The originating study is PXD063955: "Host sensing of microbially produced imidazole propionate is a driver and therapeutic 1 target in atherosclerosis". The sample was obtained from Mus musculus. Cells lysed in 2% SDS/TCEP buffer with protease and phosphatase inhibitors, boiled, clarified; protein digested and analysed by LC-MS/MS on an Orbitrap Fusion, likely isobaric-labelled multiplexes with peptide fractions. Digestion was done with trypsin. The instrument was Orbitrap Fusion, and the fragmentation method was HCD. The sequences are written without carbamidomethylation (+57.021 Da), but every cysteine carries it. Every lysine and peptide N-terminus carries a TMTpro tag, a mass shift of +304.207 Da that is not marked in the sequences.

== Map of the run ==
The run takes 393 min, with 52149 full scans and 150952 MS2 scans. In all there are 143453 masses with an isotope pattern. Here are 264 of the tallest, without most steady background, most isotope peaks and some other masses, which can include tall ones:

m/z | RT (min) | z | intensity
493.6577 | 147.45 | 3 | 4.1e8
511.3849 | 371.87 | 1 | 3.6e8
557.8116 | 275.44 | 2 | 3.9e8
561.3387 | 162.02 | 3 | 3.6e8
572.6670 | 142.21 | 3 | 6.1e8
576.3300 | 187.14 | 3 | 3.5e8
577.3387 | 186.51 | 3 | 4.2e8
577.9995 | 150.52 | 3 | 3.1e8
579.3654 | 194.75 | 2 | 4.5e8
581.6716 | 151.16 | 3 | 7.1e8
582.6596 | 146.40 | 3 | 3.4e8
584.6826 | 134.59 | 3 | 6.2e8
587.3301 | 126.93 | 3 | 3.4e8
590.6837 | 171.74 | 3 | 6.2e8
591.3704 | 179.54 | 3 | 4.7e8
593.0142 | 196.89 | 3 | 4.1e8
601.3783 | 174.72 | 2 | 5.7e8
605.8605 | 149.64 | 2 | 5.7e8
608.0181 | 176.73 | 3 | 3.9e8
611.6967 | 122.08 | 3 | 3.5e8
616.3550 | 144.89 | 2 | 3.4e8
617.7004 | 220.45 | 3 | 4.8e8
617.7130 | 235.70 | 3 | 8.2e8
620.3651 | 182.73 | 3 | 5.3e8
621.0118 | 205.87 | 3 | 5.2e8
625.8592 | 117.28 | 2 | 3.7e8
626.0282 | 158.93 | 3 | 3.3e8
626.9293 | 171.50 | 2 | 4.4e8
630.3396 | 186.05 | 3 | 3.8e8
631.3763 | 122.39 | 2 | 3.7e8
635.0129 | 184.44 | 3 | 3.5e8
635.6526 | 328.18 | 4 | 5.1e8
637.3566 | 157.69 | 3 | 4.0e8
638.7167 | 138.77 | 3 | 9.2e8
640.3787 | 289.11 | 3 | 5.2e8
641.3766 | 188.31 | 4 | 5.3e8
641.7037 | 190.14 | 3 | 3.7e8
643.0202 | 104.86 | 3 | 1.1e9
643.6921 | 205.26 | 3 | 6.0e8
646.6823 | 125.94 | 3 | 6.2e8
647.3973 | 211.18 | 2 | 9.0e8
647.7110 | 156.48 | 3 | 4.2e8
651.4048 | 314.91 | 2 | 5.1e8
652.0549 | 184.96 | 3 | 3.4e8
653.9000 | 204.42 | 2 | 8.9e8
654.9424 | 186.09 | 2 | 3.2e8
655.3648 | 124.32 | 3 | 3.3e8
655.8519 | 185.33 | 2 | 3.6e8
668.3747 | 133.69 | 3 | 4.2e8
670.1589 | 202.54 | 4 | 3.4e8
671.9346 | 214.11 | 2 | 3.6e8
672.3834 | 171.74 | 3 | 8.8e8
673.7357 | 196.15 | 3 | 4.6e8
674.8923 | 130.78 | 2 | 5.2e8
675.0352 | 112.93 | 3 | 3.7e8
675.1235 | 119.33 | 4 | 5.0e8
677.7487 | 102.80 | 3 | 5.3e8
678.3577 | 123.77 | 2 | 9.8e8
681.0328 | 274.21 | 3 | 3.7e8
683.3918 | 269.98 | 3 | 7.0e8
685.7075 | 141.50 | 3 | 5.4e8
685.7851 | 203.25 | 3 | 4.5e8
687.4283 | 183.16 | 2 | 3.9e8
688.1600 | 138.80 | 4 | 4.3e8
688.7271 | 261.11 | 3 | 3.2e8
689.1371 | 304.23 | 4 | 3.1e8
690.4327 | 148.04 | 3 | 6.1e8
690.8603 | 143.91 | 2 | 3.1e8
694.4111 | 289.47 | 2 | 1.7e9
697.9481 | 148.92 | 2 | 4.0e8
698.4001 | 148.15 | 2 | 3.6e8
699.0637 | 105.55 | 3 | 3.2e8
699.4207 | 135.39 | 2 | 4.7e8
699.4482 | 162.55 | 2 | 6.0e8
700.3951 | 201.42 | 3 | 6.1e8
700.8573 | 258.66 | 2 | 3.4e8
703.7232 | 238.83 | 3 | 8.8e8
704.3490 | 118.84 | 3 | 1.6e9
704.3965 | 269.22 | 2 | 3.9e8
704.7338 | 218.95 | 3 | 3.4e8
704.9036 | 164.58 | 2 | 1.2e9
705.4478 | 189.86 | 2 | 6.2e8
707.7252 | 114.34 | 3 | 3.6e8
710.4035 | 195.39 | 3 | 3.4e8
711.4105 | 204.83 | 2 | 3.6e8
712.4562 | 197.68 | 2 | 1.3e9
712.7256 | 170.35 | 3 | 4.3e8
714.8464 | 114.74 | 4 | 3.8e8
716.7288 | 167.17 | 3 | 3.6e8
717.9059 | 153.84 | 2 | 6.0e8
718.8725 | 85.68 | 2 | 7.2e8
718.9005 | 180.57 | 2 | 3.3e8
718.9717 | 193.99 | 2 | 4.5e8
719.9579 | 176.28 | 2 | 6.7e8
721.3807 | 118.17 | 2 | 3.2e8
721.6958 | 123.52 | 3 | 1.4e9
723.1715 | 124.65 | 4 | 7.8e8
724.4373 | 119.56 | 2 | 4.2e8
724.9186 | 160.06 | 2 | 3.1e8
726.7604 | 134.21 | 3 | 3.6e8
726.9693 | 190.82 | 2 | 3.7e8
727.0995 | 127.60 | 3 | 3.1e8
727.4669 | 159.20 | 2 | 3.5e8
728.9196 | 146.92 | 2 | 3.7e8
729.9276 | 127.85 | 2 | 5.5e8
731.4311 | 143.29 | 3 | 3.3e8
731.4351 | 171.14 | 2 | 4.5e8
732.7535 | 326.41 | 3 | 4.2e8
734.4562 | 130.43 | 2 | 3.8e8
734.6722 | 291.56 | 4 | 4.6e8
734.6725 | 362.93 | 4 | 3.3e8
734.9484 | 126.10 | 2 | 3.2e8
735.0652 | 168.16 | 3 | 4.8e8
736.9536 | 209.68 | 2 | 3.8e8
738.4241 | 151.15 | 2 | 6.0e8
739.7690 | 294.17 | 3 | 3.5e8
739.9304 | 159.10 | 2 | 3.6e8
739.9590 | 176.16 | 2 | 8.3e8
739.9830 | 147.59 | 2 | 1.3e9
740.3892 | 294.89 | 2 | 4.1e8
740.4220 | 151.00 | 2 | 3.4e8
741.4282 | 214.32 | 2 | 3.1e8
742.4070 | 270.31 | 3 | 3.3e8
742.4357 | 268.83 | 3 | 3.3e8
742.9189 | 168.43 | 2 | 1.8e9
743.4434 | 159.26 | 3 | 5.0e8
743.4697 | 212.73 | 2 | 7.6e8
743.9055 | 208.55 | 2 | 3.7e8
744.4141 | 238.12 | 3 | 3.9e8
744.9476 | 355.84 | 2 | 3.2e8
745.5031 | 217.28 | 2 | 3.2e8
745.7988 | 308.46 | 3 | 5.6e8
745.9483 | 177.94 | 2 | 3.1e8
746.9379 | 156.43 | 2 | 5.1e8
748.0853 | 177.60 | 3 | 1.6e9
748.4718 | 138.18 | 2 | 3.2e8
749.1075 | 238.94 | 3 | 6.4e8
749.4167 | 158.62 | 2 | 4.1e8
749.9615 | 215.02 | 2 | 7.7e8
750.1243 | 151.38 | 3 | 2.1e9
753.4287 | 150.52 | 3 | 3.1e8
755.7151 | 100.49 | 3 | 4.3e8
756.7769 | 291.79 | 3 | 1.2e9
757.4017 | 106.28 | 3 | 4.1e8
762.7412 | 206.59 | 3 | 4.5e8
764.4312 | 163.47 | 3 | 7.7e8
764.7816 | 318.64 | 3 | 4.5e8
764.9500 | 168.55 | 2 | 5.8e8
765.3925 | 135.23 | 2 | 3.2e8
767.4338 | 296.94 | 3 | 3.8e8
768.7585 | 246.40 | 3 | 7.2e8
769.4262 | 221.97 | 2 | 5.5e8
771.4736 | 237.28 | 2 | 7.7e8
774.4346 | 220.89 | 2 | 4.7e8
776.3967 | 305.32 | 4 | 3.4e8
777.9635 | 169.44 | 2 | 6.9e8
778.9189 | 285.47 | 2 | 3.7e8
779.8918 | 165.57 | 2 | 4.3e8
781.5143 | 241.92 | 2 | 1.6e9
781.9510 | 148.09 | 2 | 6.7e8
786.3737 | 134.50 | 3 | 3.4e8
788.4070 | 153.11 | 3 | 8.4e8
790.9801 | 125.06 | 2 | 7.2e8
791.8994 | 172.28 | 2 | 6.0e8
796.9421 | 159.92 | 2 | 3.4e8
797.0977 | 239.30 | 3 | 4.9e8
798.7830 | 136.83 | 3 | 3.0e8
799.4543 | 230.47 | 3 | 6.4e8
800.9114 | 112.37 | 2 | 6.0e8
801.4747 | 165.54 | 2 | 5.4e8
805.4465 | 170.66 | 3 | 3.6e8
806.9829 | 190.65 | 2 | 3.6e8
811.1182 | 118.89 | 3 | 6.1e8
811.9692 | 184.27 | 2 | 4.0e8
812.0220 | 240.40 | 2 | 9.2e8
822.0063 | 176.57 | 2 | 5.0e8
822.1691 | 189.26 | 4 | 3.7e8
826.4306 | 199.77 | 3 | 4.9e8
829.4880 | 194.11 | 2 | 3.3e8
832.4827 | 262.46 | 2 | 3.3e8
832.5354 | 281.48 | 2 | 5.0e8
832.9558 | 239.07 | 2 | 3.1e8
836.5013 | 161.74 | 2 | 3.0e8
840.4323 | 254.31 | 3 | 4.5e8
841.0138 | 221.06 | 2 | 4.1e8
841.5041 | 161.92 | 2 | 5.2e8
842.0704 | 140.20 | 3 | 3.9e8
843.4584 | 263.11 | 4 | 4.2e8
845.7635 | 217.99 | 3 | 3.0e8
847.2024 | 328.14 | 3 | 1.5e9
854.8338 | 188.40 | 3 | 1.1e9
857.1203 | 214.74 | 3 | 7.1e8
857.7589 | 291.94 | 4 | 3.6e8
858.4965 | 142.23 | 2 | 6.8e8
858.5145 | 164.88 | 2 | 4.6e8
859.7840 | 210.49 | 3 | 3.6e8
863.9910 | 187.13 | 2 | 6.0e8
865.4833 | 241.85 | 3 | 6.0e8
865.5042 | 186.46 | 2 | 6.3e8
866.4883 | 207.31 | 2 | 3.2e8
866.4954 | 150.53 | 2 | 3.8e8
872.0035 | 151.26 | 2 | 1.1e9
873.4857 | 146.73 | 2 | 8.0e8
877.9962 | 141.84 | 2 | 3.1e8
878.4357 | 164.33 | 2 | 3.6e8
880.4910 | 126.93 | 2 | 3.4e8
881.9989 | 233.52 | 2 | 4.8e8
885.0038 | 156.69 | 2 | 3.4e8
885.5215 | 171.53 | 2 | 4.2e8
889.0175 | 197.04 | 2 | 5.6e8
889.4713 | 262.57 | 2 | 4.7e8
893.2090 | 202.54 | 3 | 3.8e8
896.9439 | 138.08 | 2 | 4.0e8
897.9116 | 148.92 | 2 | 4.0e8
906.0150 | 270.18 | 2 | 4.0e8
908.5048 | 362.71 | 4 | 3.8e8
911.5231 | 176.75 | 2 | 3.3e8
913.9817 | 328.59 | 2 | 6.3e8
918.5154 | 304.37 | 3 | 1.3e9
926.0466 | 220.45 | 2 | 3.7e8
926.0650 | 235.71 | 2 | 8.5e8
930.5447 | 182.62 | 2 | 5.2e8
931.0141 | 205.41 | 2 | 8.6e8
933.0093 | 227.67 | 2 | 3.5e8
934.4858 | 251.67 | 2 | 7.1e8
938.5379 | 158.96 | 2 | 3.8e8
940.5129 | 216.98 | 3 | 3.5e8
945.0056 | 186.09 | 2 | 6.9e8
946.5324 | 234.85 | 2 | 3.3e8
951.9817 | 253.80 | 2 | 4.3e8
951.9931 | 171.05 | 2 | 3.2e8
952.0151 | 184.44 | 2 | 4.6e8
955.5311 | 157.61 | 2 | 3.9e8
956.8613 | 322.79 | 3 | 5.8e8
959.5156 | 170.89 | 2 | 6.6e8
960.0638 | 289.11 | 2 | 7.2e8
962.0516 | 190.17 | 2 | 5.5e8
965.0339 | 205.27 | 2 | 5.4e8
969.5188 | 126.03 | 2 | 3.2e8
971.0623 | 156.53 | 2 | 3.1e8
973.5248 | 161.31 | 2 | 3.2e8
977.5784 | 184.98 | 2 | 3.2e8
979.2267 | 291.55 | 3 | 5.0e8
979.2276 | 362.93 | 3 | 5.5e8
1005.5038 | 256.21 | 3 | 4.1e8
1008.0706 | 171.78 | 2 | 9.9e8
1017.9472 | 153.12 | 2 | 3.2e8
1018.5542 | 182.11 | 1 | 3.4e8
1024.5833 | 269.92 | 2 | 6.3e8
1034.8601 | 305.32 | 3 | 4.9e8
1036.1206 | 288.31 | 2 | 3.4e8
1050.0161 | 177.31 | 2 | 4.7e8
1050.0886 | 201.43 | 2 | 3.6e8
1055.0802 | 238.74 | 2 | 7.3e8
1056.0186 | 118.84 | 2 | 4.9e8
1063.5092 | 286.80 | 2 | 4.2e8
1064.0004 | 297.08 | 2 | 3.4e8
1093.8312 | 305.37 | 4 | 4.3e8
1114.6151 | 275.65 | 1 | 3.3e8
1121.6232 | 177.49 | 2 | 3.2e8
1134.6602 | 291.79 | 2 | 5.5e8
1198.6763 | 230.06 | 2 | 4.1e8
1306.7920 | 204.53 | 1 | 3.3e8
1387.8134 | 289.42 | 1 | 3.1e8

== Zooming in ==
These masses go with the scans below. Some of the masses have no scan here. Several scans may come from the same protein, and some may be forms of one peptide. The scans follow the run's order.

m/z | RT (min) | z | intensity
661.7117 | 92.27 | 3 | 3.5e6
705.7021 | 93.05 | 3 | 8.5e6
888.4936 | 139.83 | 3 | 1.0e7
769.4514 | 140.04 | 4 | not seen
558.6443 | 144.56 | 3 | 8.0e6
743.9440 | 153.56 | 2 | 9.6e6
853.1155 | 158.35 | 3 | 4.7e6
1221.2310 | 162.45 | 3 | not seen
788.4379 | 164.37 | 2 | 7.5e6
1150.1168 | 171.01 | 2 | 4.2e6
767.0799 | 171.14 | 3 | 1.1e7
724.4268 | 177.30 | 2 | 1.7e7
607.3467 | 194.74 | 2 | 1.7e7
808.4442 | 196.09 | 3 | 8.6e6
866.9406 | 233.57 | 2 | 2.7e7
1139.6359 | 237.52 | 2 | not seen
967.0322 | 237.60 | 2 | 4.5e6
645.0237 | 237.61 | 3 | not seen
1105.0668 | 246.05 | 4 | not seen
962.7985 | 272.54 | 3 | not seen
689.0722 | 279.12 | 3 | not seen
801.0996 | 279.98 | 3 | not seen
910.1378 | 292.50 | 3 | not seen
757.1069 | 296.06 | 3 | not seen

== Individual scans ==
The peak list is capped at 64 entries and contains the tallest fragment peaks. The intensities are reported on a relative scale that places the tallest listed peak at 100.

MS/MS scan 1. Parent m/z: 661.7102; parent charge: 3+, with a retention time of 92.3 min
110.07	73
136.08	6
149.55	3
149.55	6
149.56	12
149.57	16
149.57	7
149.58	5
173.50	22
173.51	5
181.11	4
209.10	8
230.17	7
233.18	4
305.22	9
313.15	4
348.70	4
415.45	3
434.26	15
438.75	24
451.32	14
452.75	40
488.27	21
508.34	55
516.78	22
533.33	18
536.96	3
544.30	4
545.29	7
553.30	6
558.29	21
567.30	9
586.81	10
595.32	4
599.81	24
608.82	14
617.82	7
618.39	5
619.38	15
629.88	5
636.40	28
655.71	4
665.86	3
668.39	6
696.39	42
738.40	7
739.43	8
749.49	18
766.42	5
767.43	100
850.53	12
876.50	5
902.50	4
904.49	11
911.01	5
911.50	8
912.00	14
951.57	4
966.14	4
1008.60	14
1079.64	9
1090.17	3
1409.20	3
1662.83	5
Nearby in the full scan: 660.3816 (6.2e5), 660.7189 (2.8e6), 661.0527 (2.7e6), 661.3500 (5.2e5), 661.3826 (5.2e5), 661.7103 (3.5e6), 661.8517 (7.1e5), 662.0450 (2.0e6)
Annotated peaks: 451.32 y(1), 508.34 y(2), 636.40 y(3), 749.49 y(4), 850.53 y(5), 951.57 y(6), 1008.60 y(7), 1079.64 y(8), 434.26 b(1), 533.33 b(2), 696.39 b(3), 767.43 b(4), 904.49 b(5), 452.75 b(5)^2, 488.27 b(6)^2, 516.78 b(7)^2, 567.30 b(8)^2, 617.82 b(9)^2, 738.40 b(11)^2, 618.39 y(3)-H2O, 619.38 y(3)-NH3, 558.29 b(8)-H2O^2, 608.82 b(9)-H2O^2, 668.39 a(3), 739.43 a(4), 876.50 a(5), 655.71 precursor-H2O^3, 181.11 internal AH-CO, 209.10 internal AH, 110.07 imm H, 136.08 imm Y, 305.22 whole tag
Top candidate: EVYAHAGTTLQGK (confidence 99%)

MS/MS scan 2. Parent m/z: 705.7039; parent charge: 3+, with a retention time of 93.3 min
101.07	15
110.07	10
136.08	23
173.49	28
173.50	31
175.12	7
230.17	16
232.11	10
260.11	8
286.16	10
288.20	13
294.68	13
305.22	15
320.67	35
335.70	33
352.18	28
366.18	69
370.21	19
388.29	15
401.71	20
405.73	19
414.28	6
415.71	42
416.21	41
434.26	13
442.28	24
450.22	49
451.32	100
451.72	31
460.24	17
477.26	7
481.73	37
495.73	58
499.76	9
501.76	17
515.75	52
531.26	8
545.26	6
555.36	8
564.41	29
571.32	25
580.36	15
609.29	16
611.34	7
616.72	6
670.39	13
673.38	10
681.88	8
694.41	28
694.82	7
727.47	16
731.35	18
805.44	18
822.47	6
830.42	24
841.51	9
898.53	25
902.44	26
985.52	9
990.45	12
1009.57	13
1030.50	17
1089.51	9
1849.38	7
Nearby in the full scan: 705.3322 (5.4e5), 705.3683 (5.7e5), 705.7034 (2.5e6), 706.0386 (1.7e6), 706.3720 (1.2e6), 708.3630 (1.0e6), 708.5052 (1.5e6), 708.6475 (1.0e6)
Annotated peaks: 451.32 y(1), 564.41 y(2), 727.47 y(3), 841.51 y(4), 898.53 y(5), 434.26 b(1), 571.32 b(2), 286.16 b(2)^2, 731.35 b(3), 366.18 b(3)^2, 830.42 b(4), 415.71 b(4)^2, 990.45 b(5), 495.73 b(5)^2, 1089.51 b(6), 545.26 b(6)^2, 609.29 b(7)^2, 694.82 b(9)^2, 1009.57 y(6)-NH3, 101.07 imm Q, 110.07 imm H, 136.08 imm Y, 305.22 whole tag
Top candidate: EHCVCVQGNYIK (confidence 99%)

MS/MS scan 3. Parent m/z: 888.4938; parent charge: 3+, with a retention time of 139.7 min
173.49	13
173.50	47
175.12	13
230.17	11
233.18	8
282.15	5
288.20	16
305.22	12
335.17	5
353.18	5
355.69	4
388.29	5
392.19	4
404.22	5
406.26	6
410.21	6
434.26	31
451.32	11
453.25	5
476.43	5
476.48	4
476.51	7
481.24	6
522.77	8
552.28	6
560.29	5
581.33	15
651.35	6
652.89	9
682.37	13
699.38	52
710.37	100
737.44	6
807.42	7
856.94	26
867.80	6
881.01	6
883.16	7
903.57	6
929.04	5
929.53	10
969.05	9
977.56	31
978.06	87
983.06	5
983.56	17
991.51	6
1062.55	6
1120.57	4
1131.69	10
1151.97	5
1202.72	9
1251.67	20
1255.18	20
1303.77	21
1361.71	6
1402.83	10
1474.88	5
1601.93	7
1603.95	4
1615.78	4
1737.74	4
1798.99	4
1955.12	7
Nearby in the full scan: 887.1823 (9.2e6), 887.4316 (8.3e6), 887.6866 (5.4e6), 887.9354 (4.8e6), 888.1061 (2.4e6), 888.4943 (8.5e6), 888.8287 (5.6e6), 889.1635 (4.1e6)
Annotated peaks: 175.12 y(1), 288.20 y(2), 699.38 y(6), 1131.69 y(7), 1202.72 y(8), 1303.77 y(9), 1402.83 y(10), 737.44 y(11)^2, 1601.93 y(13), 929.04 y(16)^2, 977.56 y(17)^2, 434.26 b(1), 581.33 b(2), 710.37 b(3), 807.42 b(4), 991.51 b(6), 1062.55 b(7), 983.06 b(14)^2, 969.05 y(17)-NH3^2, 406.26 a(1), 682.37 a(3), 282.15 internal PPS, 353.18 internal PPSA, 410.21 internal PPSAG, 481.24 internal PPSAGA, 305.22 whole tag, 929.53 y(16)^2 isotope
Top candidate: EFEPPSAGAAVTAKPGQEIR (confidence 99%)

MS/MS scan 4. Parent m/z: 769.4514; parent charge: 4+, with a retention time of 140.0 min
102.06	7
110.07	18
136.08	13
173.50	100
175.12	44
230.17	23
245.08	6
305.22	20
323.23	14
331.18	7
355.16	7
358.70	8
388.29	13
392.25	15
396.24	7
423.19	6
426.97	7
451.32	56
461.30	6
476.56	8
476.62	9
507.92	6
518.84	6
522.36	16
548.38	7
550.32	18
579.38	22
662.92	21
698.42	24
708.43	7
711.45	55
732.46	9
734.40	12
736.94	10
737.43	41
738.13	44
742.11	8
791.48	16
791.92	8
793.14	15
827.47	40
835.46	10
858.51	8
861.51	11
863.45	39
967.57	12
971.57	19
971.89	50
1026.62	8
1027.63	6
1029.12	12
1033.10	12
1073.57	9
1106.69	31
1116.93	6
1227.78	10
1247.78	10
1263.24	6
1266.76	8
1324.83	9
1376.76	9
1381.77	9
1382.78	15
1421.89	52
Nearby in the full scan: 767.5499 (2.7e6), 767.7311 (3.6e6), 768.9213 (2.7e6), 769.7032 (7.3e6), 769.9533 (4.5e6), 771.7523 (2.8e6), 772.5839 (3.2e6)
Annotated peaks: 175.12 y(1), 698.42 y(6), 1227.78 y(8), 1324.83 y(9), 662.92 y(9)^2, 1421.89 y(10), 711.45 y(10)^2, 1106.69 y(15)^2, 738.13 y(15)^3, 1263.24 y(18)^2, 861.51 y(19)^3, 392.25 b(1), 550.32 b(3), 734.40 b(5), 863.45 b(6), 827.47 b(11)^2, 793.14 b(15)^3, 858.51 b(17)^3, 967.57 b(20)^3, 835.46 a(6), 791.48 internal PGGFK, 102.06 imm E, 305.22 whole tag
Top candidate: STGPSEPGGFKPPPKPVIVDR (confidence 99%)

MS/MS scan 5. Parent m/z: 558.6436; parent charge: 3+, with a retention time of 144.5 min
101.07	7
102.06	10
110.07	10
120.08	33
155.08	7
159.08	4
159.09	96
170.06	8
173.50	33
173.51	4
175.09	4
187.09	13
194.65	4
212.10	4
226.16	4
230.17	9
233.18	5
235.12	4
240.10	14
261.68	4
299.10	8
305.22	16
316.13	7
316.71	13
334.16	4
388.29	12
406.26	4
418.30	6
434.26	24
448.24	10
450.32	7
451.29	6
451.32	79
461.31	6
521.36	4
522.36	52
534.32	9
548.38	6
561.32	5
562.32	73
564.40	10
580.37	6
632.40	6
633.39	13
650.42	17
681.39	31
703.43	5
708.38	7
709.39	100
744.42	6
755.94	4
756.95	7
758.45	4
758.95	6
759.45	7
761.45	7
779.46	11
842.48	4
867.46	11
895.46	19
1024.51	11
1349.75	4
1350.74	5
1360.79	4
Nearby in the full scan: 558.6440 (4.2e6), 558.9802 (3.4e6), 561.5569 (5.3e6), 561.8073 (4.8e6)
Annotated peaks: 451.32 y(1), 226.16 y(1)^2, 522.36 y(2), 261.68 y(2)^2, 650.42 y(3), 779.46 y(4), 434.26 b(1), 562.32 b(2), 709.39 b(3), 895.46 b(4), 1024.51 b(5), 632.40 y(3)-H2O, 633.39 y(3)-NH3, 761.45 y(4)-H2O, 406.26 a(1), 534.32 a(2), 681.39 a(3), 316.13 internal WE, 334.16 internal FW, 101.07 imm Q, 102.06 imm E, 120.08 imm F, 159.09 imm W, 305.22 whole tag
Top candidate: EQFWEQAK (confidence 99%)

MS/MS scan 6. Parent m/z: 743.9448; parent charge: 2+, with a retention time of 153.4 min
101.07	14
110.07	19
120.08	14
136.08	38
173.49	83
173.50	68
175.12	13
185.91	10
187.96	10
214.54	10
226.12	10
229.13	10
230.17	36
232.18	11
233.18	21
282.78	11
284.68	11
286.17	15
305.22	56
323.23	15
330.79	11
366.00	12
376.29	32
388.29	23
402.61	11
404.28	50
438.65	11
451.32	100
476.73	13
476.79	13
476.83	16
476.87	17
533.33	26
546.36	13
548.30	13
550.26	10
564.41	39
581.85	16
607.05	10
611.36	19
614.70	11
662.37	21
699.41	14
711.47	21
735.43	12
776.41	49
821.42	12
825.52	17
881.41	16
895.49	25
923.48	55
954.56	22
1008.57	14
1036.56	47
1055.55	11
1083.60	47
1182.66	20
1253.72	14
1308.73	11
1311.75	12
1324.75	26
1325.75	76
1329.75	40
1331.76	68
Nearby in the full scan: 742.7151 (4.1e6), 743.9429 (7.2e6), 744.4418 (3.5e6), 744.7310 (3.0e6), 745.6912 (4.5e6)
Annotated peaks: 451.32 y(1), 564.41 y(2), 711.47 y(3), 825.52 y(4), 954.56 y(5), 1083.60 y(6), 404.28 b(1), 533.33 b(2), 662.37 b(3), 776.41 b(4), 923.48 b(5), 1036.56 b(6), 376.29 a(1), 895.49 a(5), 1008.57 a(6), 735.43 precursor-NH3^2, 120.08 imm F, 305.22 whole tag
Top candidate: VEENFLK (confidence 99%)

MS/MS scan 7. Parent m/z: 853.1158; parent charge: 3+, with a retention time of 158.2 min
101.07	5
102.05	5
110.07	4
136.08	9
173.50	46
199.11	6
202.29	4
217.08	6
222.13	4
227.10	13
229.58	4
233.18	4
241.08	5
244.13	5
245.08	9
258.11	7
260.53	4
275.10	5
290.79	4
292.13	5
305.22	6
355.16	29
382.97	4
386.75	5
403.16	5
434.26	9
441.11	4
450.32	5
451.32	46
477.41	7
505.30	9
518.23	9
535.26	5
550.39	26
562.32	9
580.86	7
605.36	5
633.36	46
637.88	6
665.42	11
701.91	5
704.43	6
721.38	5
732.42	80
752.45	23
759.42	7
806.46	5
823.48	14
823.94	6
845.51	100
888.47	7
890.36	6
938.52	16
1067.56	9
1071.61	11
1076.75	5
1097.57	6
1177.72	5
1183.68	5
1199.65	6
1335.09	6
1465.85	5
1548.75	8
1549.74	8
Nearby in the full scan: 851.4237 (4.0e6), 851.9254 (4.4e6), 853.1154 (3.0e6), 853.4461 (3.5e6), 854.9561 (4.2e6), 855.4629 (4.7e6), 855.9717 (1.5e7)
Annotated peaks: 451.32 y(1), 550.39 y(2), 665.42 y(3), 752.45 y(4), 823.48 y(5), 938.52 y(6), 1067.56 y(7), 434.26 b(1), 505.30 b(2), 562.32 b(3), 633.36 b(4), 732.42 b(5), 845.51 b(6), 1071.61 b(8), 806.46 y(5)-NH3, 605.36 a(4), 704.43 a(5), 199.11 internal PE-CO, 217.08 internal ED-CO, 227.10 internal PE, 245.08 internal ED, 258.11 internal EQ, 292.13 internal QY, 355.16 internal PEQ, 518.23 internal PEQY, 101.07 imm Q, 102.05 imm E, 136.08 imm Y, 305.22 whole tag
Top candidate: EAGAVLPEQYQEDASDVK (confidence 99%)

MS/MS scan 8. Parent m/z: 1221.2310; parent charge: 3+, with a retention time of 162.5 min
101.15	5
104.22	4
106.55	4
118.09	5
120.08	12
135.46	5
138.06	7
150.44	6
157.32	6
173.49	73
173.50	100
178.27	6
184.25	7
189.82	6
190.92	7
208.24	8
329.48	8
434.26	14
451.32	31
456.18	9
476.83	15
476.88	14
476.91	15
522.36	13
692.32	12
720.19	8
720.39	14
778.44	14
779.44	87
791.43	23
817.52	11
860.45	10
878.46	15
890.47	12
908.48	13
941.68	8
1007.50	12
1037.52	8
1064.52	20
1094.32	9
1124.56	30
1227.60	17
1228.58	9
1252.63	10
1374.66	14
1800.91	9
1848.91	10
Annotated peaks: 451.32 y(1), 522.36 y(2), 779.44 y(4), 908.48 y(5), 1037.52 y(6), 1124.56 y(7), 1252.63 y(8), 434.26 b(1), 720.39 b(4), 791.43 b(5), 878.46 b(6), 1007.50 b(7), 1064.52 b(8), 1227.60 b(9), 1374.66 b(10), 890.47 y(5)-H2O, 860.45 b(6)-H2O, 120.08 imm F
Top candidate: EGTQASEGYFSQSQEEEFAQSEEPCAK (confidence 99%)

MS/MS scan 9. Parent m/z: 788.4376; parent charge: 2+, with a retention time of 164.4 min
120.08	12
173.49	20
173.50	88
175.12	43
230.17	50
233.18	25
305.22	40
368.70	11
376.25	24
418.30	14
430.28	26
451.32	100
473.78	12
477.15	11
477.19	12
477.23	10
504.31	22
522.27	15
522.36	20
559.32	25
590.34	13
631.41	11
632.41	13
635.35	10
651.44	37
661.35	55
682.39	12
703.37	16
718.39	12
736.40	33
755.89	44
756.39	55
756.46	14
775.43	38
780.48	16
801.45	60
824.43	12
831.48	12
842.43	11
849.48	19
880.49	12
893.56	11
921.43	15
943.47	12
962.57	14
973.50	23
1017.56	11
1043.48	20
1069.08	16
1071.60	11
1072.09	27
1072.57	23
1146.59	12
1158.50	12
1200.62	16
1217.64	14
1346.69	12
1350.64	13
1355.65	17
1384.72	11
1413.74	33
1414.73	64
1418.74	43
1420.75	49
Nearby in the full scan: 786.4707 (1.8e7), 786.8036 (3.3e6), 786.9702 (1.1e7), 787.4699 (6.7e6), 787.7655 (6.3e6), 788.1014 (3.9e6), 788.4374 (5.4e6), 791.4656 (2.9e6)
Annotated peaks: 175.12 y(1), 430.28 y(4), 559.32 y(5), 801.45 y(7), 973.50 y(9), 1072.57 y(10), 1200.62 y(11), 376.25 b(1), 504.31 b(2), 775.43 b(5), 1017.56 b(7), 1146.59 b(8), 1217.64 b(9), 1384.72 b(11)-NH3, 305.22 whole tag
Top candidate: AQVGDLEEALAR (confidence 99%)
Likely co-fragmented peptide: GCITIIGGGDTATCCAK/3 at m/z 788.41, with 451.32 y(1), 522.27 b(2), 522.36 y(2), 635.35 b(3), 682.39 y(3), 736.40 b(4), 849.48 b(5), 943.47 y(5), 962.57 b(6), 1420.75 b(12)

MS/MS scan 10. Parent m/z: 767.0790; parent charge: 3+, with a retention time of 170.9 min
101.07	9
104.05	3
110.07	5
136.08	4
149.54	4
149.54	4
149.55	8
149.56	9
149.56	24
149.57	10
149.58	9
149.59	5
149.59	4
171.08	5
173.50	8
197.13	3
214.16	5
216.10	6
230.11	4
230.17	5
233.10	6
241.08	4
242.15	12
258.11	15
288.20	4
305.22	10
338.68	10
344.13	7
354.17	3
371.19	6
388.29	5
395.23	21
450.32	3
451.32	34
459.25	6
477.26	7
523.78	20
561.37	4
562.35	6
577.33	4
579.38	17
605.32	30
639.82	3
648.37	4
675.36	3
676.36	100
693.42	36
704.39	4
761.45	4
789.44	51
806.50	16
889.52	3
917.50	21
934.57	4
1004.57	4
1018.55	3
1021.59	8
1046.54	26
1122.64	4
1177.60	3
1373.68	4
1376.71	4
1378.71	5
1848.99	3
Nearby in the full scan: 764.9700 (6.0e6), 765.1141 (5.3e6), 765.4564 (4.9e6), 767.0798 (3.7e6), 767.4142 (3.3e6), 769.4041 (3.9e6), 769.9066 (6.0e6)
Annotated peaks: 451.32 y(1), 579.38 y(2), 693.42 y(3), 806.50 y(4), 934.57 y(5), 1021.59 y(6), 1122.64 y(7), 477.26 b(2), 605.32 b(4), 676.36 b(5), 789.44 b(6), 917.50 b(7), 1046.54 b(8), 561.37 y(2)-H2O, 562.35 y(2)-NH3, 1004.57 y(6)-NH3, 459.25 b(2)-H2O, 577.33 a(4), 761.45 a(6), 1018.55 a(8), 214.16 internal LQ-CO, 216.10 internal SQ, 230.11 internal QE-CO, 233.10 internal MT, 242.15 internal LQ, 258.11 internal QE, 371.19 internal LQE, 101.07 imm Q, 104.05 imm M, 305.22 whole tag
Top candidate: GDGAALQEMTSQINQK (confidence 99%)

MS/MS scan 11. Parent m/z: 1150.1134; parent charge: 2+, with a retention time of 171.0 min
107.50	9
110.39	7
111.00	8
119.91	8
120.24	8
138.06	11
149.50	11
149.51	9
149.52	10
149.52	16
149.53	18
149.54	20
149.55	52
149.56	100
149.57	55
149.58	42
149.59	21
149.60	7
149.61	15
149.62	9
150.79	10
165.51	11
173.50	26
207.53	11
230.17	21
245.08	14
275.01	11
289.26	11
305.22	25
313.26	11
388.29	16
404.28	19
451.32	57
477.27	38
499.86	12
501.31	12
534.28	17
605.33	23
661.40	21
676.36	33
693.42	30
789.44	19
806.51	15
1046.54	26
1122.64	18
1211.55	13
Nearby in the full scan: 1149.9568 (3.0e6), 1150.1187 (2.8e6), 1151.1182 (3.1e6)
Same neutral mass as scan 10, in a different charge state and at about the same time. Recurring here: that scan's b(4), b(5), b(6), b(8), y(1), y(3), y(4) and y(7).
Annotated peaks: 451.32 y(1), 693.42 y(3), 806.51 y(4), 1122.64 y(7), 477.27 b(2), 534.28 b(3), 605.33 b(4), 676.36 b(5), 789.44 b(6), 1046.54 b(8), 305.22 whole tag
Top candidate: GDGAALQEMTSQINQK (confidence 99%)

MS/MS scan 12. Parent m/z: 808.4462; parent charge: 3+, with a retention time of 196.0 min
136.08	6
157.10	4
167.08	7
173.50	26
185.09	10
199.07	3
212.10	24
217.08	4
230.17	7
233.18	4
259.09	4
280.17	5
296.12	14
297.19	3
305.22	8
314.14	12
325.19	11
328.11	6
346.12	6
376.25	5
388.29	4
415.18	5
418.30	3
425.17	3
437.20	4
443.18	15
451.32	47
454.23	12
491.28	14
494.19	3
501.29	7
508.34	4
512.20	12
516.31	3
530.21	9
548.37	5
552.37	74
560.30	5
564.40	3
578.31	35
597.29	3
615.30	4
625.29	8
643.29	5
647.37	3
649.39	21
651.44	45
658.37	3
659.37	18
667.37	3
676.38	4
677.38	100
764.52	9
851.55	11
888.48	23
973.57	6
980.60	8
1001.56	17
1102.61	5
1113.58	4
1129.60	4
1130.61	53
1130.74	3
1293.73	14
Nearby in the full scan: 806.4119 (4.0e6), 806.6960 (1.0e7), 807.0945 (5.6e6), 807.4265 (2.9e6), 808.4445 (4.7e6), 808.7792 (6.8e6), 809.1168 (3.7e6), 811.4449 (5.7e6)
Annotated peaks: 451.32 y(1), 552.37 y(2), 651.44 y(3), 764.52 y(4), 851.55 y(5), 980.60 y(6), 1293.73 y(9), 647.37 y(9)^2, 376.25 b(1), 491.28 b(2), 578.31 b(3), 677.38 b(4), 888.48 b(6), 1001.56 b(7), 1130.61 b(8), 560.30 b(3)-H2O, 659.37 b(4)-H2O, 1113.58 b(8)-NH3, 649.39 a(4), 973.57 a(7), 1102.61 a(8), 157.10 internal PS-CO, 167.08 internal PS-H2O, 185.09 internal PS, 199.07 internal SE-H2O, 212.10 internal PN, 217.08 internal SE, 259.09 internal EE, 296.12 internal EPS-H2O, 314.14 internal EPS, 325.19 internal PNL, 328.11 internal SEE-H2O, 346.12 internal SEE, 443.18 internal EPSE, 454.23 internal PNLE, 530.21 internal PSEES, 643.29 internal PSEESL, 305.22 whole tag
Top candidate: ADSVPNLEPSEESLVTK (confidence 99%)

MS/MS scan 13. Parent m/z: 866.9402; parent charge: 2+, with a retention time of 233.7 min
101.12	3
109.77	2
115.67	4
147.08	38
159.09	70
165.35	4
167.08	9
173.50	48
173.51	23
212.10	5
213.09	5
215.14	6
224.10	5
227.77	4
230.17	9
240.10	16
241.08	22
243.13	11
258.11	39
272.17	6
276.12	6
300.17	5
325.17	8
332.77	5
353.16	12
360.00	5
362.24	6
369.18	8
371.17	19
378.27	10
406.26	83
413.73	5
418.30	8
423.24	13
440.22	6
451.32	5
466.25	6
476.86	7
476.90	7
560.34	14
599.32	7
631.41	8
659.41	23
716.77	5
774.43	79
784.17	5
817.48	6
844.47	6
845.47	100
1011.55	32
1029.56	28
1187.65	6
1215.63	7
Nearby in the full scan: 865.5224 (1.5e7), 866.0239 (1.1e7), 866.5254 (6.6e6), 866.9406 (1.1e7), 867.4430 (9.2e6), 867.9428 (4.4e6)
Annotated peaks: 147.08 y(1), 276.12 y(2), 406.26 b(1), 560.34 b(3), 659.41 b(4), 774.43 b(5), 845.47 b(6), 1029.56 b(8), 1215.63 b(9), 258.11 y(2)-H2O, 1011.55 b(8)-H2O, 378.27 a(1), 631.41 a(4), 817.48 a(6), 1187.65 a(9), 215.14 internal LE-CO, 243.13 internal LE, 272.17 internal WL-CO, 300.17 internal WL, 353.16 internal PSW-H2O, 369.18 internal PGVD, 371.17 internal PSW, 440.22 internal PGVDA, 159.09 imm W
Top candidate: TPGVDAPSWLEEQ (confidence 99%)

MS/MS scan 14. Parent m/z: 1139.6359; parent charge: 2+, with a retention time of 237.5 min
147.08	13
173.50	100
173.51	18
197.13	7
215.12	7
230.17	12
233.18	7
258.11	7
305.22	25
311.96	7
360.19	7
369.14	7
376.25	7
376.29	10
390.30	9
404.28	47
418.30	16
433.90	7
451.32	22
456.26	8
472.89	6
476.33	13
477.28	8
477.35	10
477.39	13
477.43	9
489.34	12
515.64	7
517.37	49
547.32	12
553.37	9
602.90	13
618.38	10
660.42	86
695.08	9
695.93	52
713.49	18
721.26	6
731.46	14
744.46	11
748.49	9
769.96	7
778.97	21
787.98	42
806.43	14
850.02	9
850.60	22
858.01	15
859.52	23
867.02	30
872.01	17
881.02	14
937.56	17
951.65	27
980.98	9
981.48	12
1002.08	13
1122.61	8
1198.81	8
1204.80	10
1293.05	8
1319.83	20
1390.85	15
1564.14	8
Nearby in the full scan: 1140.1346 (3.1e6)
Compared with scan 13, the neutral mass is about 545.39 Da heavier. The peaks in common include scan 13's y(1). Shifted by that mass: that scan's b(1) to 951.65 (b(3) here), b(4) to 1204.80 (b(6) here), b(5) to 1319.83 (b(7) here), b(6) to 1390.85 (b(8) here).
Annotated peaks: 147.08 y(1), 418.30 b(1), 850.60 b(2), 951.65 b(3), 1204.80 b(6), 1319.83 b(7), 660.42 b(7)^2, 1390.85 b(8), 695.93 b(8)^2, 744.46 b(9)^2, 787.98 b(10)^2, 881.02 b(11)^2, 937.56 b(12)^2, 1002.08 b(13)^2, 258.11 y(2)-H2O, 778.97 b(10)-H2O^2, 872.01 b(11)-H2O^2, 390.30 a(1), 305.22 whole tag
Top candidate: LKTPGVDAPSWLEEQ (confidence 99%)

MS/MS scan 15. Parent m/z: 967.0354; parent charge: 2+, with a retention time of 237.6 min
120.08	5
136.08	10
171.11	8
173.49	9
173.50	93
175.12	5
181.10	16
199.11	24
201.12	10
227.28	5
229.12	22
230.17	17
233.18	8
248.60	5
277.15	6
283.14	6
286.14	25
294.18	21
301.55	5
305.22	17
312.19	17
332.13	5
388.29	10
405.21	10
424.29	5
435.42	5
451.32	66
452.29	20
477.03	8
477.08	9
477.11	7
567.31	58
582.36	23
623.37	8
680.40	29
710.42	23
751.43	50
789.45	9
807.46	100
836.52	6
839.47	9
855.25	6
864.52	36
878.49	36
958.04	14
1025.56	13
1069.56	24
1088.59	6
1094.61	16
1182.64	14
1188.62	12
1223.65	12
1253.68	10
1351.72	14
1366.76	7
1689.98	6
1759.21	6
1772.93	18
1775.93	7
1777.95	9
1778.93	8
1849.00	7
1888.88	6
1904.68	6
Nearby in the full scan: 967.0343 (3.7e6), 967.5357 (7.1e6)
Annotated peaks: 451.32 y(1), 582.36 y(2), 710.42 y(3), 839.47 y(4), 1069.56 y(6), 1182.64 y(7), 1253.68 y(8), 1366.76 y(9), 452.29 b(1), 567.31 b(2), 680.40 b(3), 751.43 b(4), 864.52 b(5), 1094.61 b(7), 1223.65 b(8), 1351.72 b(9), 424.29 a(1), 836.52 a(5), 958.04 precursor-H2O^2, 120.08 imm F, 305.22 whole tag
Top candidate: FDLALTEEQMK (confidence 99%)

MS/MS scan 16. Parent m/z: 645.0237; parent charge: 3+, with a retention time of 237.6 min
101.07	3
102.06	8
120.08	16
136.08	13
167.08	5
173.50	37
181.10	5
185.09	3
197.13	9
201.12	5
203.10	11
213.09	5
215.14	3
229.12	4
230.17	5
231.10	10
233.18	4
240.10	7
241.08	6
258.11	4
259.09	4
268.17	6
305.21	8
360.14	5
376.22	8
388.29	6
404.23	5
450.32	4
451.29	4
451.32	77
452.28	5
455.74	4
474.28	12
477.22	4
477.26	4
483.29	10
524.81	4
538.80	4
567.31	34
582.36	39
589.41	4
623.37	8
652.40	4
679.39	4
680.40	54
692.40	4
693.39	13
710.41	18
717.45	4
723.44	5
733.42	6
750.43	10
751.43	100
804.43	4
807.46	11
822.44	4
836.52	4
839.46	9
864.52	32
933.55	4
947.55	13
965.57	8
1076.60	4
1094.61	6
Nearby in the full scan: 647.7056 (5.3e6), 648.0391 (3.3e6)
Same neutral mass as scan 15, in a different charge state and at about the same time. The peaks in common include scan 15's b(2), b(3), b(4), b(5), b(7), y(1), y(2) and y(4).
Annotated peaks: 451.32 y(1), 582.36 y(2), 839.46 y(4), 452.28 b(1), 567.31 b(2), 680.40 b(3), 751.43 b(4), 864.52 b(5), 965.57 b(6), 1094.61 b(7), 693.39 y(3)-NH3, 822.44 y(4)-NH3, 733.42 b(4)-H2O, 947.55 b(6)-H2O, 1076.60 b(7)-H2O, 652.40 a(3), 723.44 a(4), 836.52 a(5), 197.13 internal LT-H2O, 201.12 internal DL-CO, 203.10 internal TE-CO, 213.09 internal TE-H2O, 215.14 internal LT, 229.12 internal DL, 231.10 internal TE, 240.10 internal EQ-H2O, 241.08 internal EE-H2O, 258.11 internal EQ, 259.09 internal EE, 360.14 internal TEE, 101.07 imm Q, 102.06 imm E, 120.08 imm F, 305.21 whole tag
Top candidate: FDLALTEEQMK (confidence 99%)

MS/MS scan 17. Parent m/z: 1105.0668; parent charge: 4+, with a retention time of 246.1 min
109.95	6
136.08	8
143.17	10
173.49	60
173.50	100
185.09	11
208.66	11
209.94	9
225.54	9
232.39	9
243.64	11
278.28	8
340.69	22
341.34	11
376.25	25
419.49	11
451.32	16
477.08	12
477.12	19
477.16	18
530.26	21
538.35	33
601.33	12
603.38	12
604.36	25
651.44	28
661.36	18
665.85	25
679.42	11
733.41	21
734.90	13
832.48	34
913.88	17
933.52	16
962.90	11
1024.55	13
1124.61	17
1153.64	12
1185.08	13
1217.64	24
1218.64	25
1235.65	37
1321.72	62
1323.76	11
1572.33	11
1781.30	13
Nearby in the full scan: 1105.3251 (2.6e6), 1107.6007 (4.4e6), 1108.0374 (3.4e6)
Annotated peaks: 451.32 y(1), 538.35 y(2), 651.44 y(3), 1024.55 y(6), 1321.72 y(9), 661.36 y(9)^2, 376.25 b(1), 604.36 b(3), 733.41 b(4), 832.48 b(5), 933.52 b(6), 1235.65 b(9), 1217.64 b(9)-H2O, 185.09 internal PS, 1218.64 b(9)-H2O isotope
Top candidate: ALDEVTSSQPPPPPPPPPPTQ[Deamidated]EAQETTPSLDEELSK at M+1 (confidence 45%) / ALDEVTSSQPPPPPPPPPPTQEAQETTPSLDEELSK at M+2 (confidence 20%) / ALDEVTSSQPPPPPPPPPPTQEAQ[Deamidated]ETTPSLDEELSK at M+1 (confidence 20%)

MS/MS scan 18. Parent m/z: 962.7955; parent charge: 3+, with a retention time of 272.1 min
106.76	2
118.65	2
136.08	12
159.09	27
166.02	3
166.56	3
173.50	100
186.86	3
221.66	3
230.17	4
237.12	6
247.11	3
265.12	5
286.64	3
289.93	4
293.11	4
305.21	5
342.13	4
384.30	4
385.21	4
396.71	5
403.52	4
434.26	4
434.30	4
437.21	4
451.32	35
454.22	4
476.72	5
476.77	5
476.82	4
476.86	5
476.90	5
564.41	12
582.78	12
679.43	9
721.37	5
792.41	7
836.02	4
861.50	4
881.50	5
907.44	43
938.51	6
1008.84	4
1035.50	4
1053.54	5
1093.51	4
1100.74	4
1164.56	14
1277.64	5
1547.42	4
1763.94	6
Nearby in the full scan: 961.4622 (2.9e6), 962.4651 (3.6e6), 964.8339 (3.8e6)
Annotated peaks: 451.32 y(1), 564.41 y(2), 679.43 y(3), 881.50 y(5), 938.51 y(6), 1053.54 y(7), 434.26 b(1), 721.37 b(4), 792.41 b(5), 907.44 b(6), 1093.51 b(7), 1164.56 b(8), 1277.64 b(9), 434.30 y(1)-NH3, 237.12 internal YT-CO, 247.11 internal YT-H2O, 265.12 internal YT, 293.11 internal YE, 136.08 imm Y, 159.09 imm W, 305.21 whole tag
Top candidate: EESAADWALYTYEDGSDDLK (confidence 99%)

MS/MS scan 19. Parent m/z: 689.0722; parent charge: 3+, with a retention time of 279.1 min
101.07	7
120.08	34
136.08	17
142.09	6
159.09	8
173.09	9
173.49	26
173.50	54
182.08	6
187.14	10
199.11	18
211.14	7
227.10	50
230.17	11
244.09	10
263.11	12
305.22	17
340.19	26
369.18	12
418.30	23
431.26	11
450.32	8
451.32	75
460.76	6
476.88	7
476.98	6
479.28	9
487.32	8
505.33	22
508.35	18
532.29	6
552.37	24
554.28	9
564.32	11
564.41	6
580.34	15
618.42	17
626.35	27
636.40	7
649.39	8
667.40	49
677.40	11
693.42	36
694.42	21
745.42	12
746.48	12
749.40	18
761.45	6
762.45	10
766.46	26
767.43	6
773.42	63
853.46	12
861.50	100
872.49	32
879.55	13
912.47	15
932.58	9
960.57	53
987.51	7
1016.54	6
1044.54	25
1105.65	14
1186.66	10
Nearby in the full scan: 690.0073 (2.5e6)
Annotated peaks: 451.32 y(1), 552.37 y(2), 667.40 y(3), 766.46 y(4), 879.55 y(5), 1105.65 y(7), 418.30 b(1), 505.33 b(2), 618.42 b(3), 746.48 b(4), 861.50 b(5), 960.57 b(6), 1186.66 b(8), 649.39 y(3)-H2O, 487.32 b(2)-H2O, 932.58 a(6), 340.19 internal PEL, 554.28 internal PELVD, 101.07 imm Q, 305.22 whole tag
Top candidate: LSLQDVPELVDTK (confidence 99%)

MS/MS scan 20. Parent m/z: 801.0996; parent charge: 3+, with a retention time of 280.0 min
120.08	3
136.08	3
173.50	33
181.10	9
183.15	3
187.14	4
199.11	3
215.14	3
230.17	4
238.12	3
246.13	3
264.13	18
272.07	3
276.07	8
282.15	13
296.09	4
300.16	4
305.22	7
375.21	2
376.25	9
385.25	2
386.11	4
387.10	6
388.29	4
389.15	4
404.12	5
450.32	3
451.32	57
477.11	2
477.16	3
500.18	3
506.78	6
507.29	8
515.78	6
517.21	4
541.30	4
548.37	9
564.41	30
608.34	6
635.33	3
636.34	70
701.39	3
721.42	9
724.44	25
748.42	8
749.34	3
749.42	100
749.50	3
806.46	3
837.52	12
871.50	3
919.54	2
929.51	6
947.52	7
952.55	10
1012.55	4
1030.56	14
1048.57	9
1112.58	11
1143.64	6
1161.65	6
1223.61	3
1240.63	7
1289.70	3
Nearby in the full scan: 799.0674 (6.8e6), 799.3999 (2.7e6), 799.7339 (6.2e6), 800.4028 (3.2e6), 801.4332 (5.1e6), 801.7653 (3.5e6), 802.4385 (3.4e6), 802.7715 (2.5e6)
Annotated peaks: 451.32 y(1), 564.41 y(2), 724.44 y(3), 837.52 y(4), 952.55 y(5), 1112.58 y(6), 1240.63 y(7), 376.25 b(1), 507.29 b(2), 636.34 b(3), 749.42 b(4), 947.52 b(6), 1048.57 b(7), 1161.65 b(8), 1289.70 b(9), 1223.61 y(7)-NH3, 929.51 b(6)-H2O, 1030.56 b(7)-H2O, 1143.64 b(8)-H2O, 608.34 a(3), 721.42 a(4), 181.10 internal PT-H2O, 187.14 internal TI-CO, 199.11 internal PT, 215.14 internal TI, 276.07 internal CD, 282.15 internal PTT-H2O, 300.16 internal PTT, 389.15 internal CDL, 404.12 internal QCD, 517.21 internal IQCD, 541.30 internal PTTIQ, 305.22 whole tag
Top candidate: AMEIPTTIQCDLCLK (confidence 99%)

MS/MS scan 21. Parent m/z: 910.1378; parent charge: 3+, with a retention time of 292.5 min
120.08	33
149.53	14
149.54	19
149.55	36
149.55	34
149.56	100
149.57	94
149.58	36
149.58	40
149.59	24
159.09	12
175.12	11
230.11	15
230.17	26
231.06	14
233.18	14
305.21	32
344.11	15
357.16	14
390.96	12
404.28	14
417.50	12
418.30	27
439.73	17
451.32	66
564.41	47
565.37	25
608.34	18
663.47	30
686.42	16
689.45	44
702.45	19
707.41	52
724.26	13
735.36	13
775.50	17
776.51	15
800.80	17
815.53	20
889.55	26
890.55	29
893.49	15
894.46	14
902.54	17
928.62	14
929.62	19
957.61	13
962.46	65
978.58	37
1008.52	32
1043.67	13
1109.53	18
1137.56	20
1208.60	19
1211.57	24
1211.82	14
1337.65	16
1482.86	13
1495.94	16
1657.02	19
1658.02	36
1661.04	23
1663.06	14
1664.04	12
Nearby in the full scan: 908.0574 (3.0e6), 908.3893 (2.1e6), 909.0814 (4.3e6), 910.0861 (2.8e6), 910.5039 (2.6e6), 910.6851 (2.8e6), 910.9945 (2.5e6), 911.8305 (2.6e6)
Annotated peaks: 451.32 y(1), 564.41 y(2), 663.47 y(3), 978.58 y(6), 608.34 b(3), 707.41 b(4), 893.49 b(5), 1008.52 b(6), 1137.56 b(7), 1208.60 b(8), 1337.65 b(9), 775.50 y(4)-NH3, 159.09 imm W, 305.21 whole tag
Top candidate: MATVWDEAEQDGIGEEVLK (confidence 99%)

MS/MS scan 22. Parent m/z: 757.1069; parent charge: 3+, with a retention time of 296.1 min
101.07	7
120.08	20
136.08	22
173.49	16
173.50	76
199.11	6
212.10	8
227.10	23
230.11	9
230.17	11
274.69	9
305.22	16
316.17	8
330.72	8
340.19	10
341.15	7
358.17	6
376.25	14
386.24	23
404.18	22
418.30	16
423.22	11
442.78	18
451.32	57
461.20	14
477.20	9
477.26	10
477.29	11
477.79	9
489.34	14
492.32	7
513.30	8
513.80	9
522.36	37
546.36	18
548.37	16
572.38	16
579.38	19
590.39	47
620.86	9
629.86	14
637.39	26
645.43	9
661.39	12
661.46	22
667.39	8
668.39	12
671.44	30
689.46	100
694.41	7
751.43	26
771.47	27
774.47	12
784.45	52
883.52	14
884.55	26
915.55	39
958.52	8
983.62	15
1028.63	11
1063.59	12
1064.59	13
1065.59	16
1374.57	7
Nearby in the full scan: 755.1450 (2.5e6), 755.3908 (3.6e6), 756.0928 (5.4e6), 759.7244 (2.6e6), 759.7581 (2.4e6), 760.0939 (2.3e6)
Annotated peaks: 451.32 y(1), 522.36 y(2), 579.38 y(3), 694.41 y(4), 751.43 y(5), 418.30 b(1), 489.34 b(2), 546.36 b(3), 771.47 b(5), 884.55 b(6), 983.62 b(7), 101.07 imm Q, 120.08 imm F, 305.22 whole tag
Top candidate: LAGPQLVQM[Oxidation]FIGDGAK (confidence 90%)
Likely co-fragmented peptide: ALTVPELTQQVFDAK/3 at m/z 756.77, with 590.39 b(3), 637.39 y(3), 689.46 b(4), 784.45 y(4), 883.52 y(5), 915.55 b(6), 1028.63 b(7)

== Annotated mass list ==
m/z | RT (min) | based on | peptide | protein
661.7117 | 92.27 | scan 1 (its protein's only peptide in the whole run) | EVYAHAGTTLQGK | Klhl22 (rests on one peptide)
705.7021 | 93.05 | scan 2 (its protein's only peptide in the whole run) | EHCVCVQGNYIK | Ctdspl2 (rests on one peptide)
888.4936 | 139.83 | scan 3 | EFEPPSAGAAVTAKPGQEIR | Lnpk
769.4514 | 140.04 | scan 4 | STGPSEPGGFKPPPKPVIVDR | Mrpl19
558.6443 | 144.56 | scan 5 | EQFWEQAK | Dbn1
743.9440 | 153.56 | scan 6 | VEENFLK | Ccdc47
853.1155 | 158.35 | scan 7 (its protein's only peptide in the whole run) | EAGAVLPEQYQEDASDVK | Sike1 (rests on one peptide)
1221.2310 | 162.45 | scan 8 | EGTQASEGYFSQSQEEEFAQSEEPCAK | Dbn1
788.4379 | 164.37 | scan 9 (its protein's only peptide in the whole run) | AQVGDLEEALAR | Ccdc102a (rests on one peptide)
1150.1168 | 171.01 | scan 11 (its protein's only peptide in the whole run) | GDGAALQEMTSQINQK | Tsr2 (rests on one peptide)
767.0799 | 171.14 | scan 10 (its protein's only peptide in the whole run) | GDGAALQEMTSQINQK | Tsr2 (rests on one peptide)
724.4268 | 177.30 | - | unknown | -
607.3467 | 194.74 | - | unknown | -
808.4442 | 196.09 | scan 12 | ADSVPNLEPSEESLVTK | Lnpk
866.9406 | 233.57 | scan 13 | TPGVDAPSWLEEQ | Arfip1
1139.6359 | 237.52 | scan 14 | LKTPGVDAPSWLEEQ | Arfip1
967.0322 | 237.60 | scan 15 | FDLALTEEQMK | Mrpl19
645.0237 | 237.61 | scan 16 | FDLALTEEQMK | Mrpl19
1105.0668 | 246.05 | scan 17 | ALDEVTSSQPPPPPPPPPPTQ[Deamidated]EAQETTPSLDEELSK at M+1 (uncertain) | Dbn1
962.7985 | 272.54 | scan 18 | EESAADWALYTYEDGSDDLK | Dbn1
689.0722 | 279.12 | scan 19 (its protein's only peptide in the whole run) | LSLQDVPELVDTK | Rflnb (rests on one peptide)
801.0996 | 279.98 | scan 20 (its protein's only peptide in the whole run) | AMEIPTTIQCDLCLK | Morc2a (rests on one peptide)
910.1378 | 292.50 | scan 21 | MATVWDEAEQDGIGEEVLK | Psmc3
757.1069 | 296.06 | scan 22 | LAGPQLVQM[Oxidation]FIGDGAK | Psmc3

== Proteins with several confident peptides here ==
- Scans 3 and 12: 2 peptides of Endoplasmic reticulum junction formation protein lunapark (Lnpk, Q7TQ95). These scans cover residues 148-167 and 409-425 of its 425 residues.
- Scans 4, 15 and 16: 2 peptides of Large ribosomal subunit protein bL19m (Mrpl19, Q9D338). These scans cover residues 45-65 and 245-255 of its 292 residues.
- Scans 5, 8, 17 and 18: 4 peptides of Drebrin (Dbn1, Q9QXS6). These scans cover residues 23-42, 178-185, 403-438 and 646-672 of its 706 residues.
- Scans 13 and 14: 2 peptides of Arfaptin-1 (Arfip1, G5E8V9). These scans cover residues 359-373 of its 373 residues.
- Scans 21 and 22: 2 peptides of 26S proteasome regulatory subunit 6A (Psmc3, O88685). These scans cover residues 20-38 and 254-269 of its 442 residues.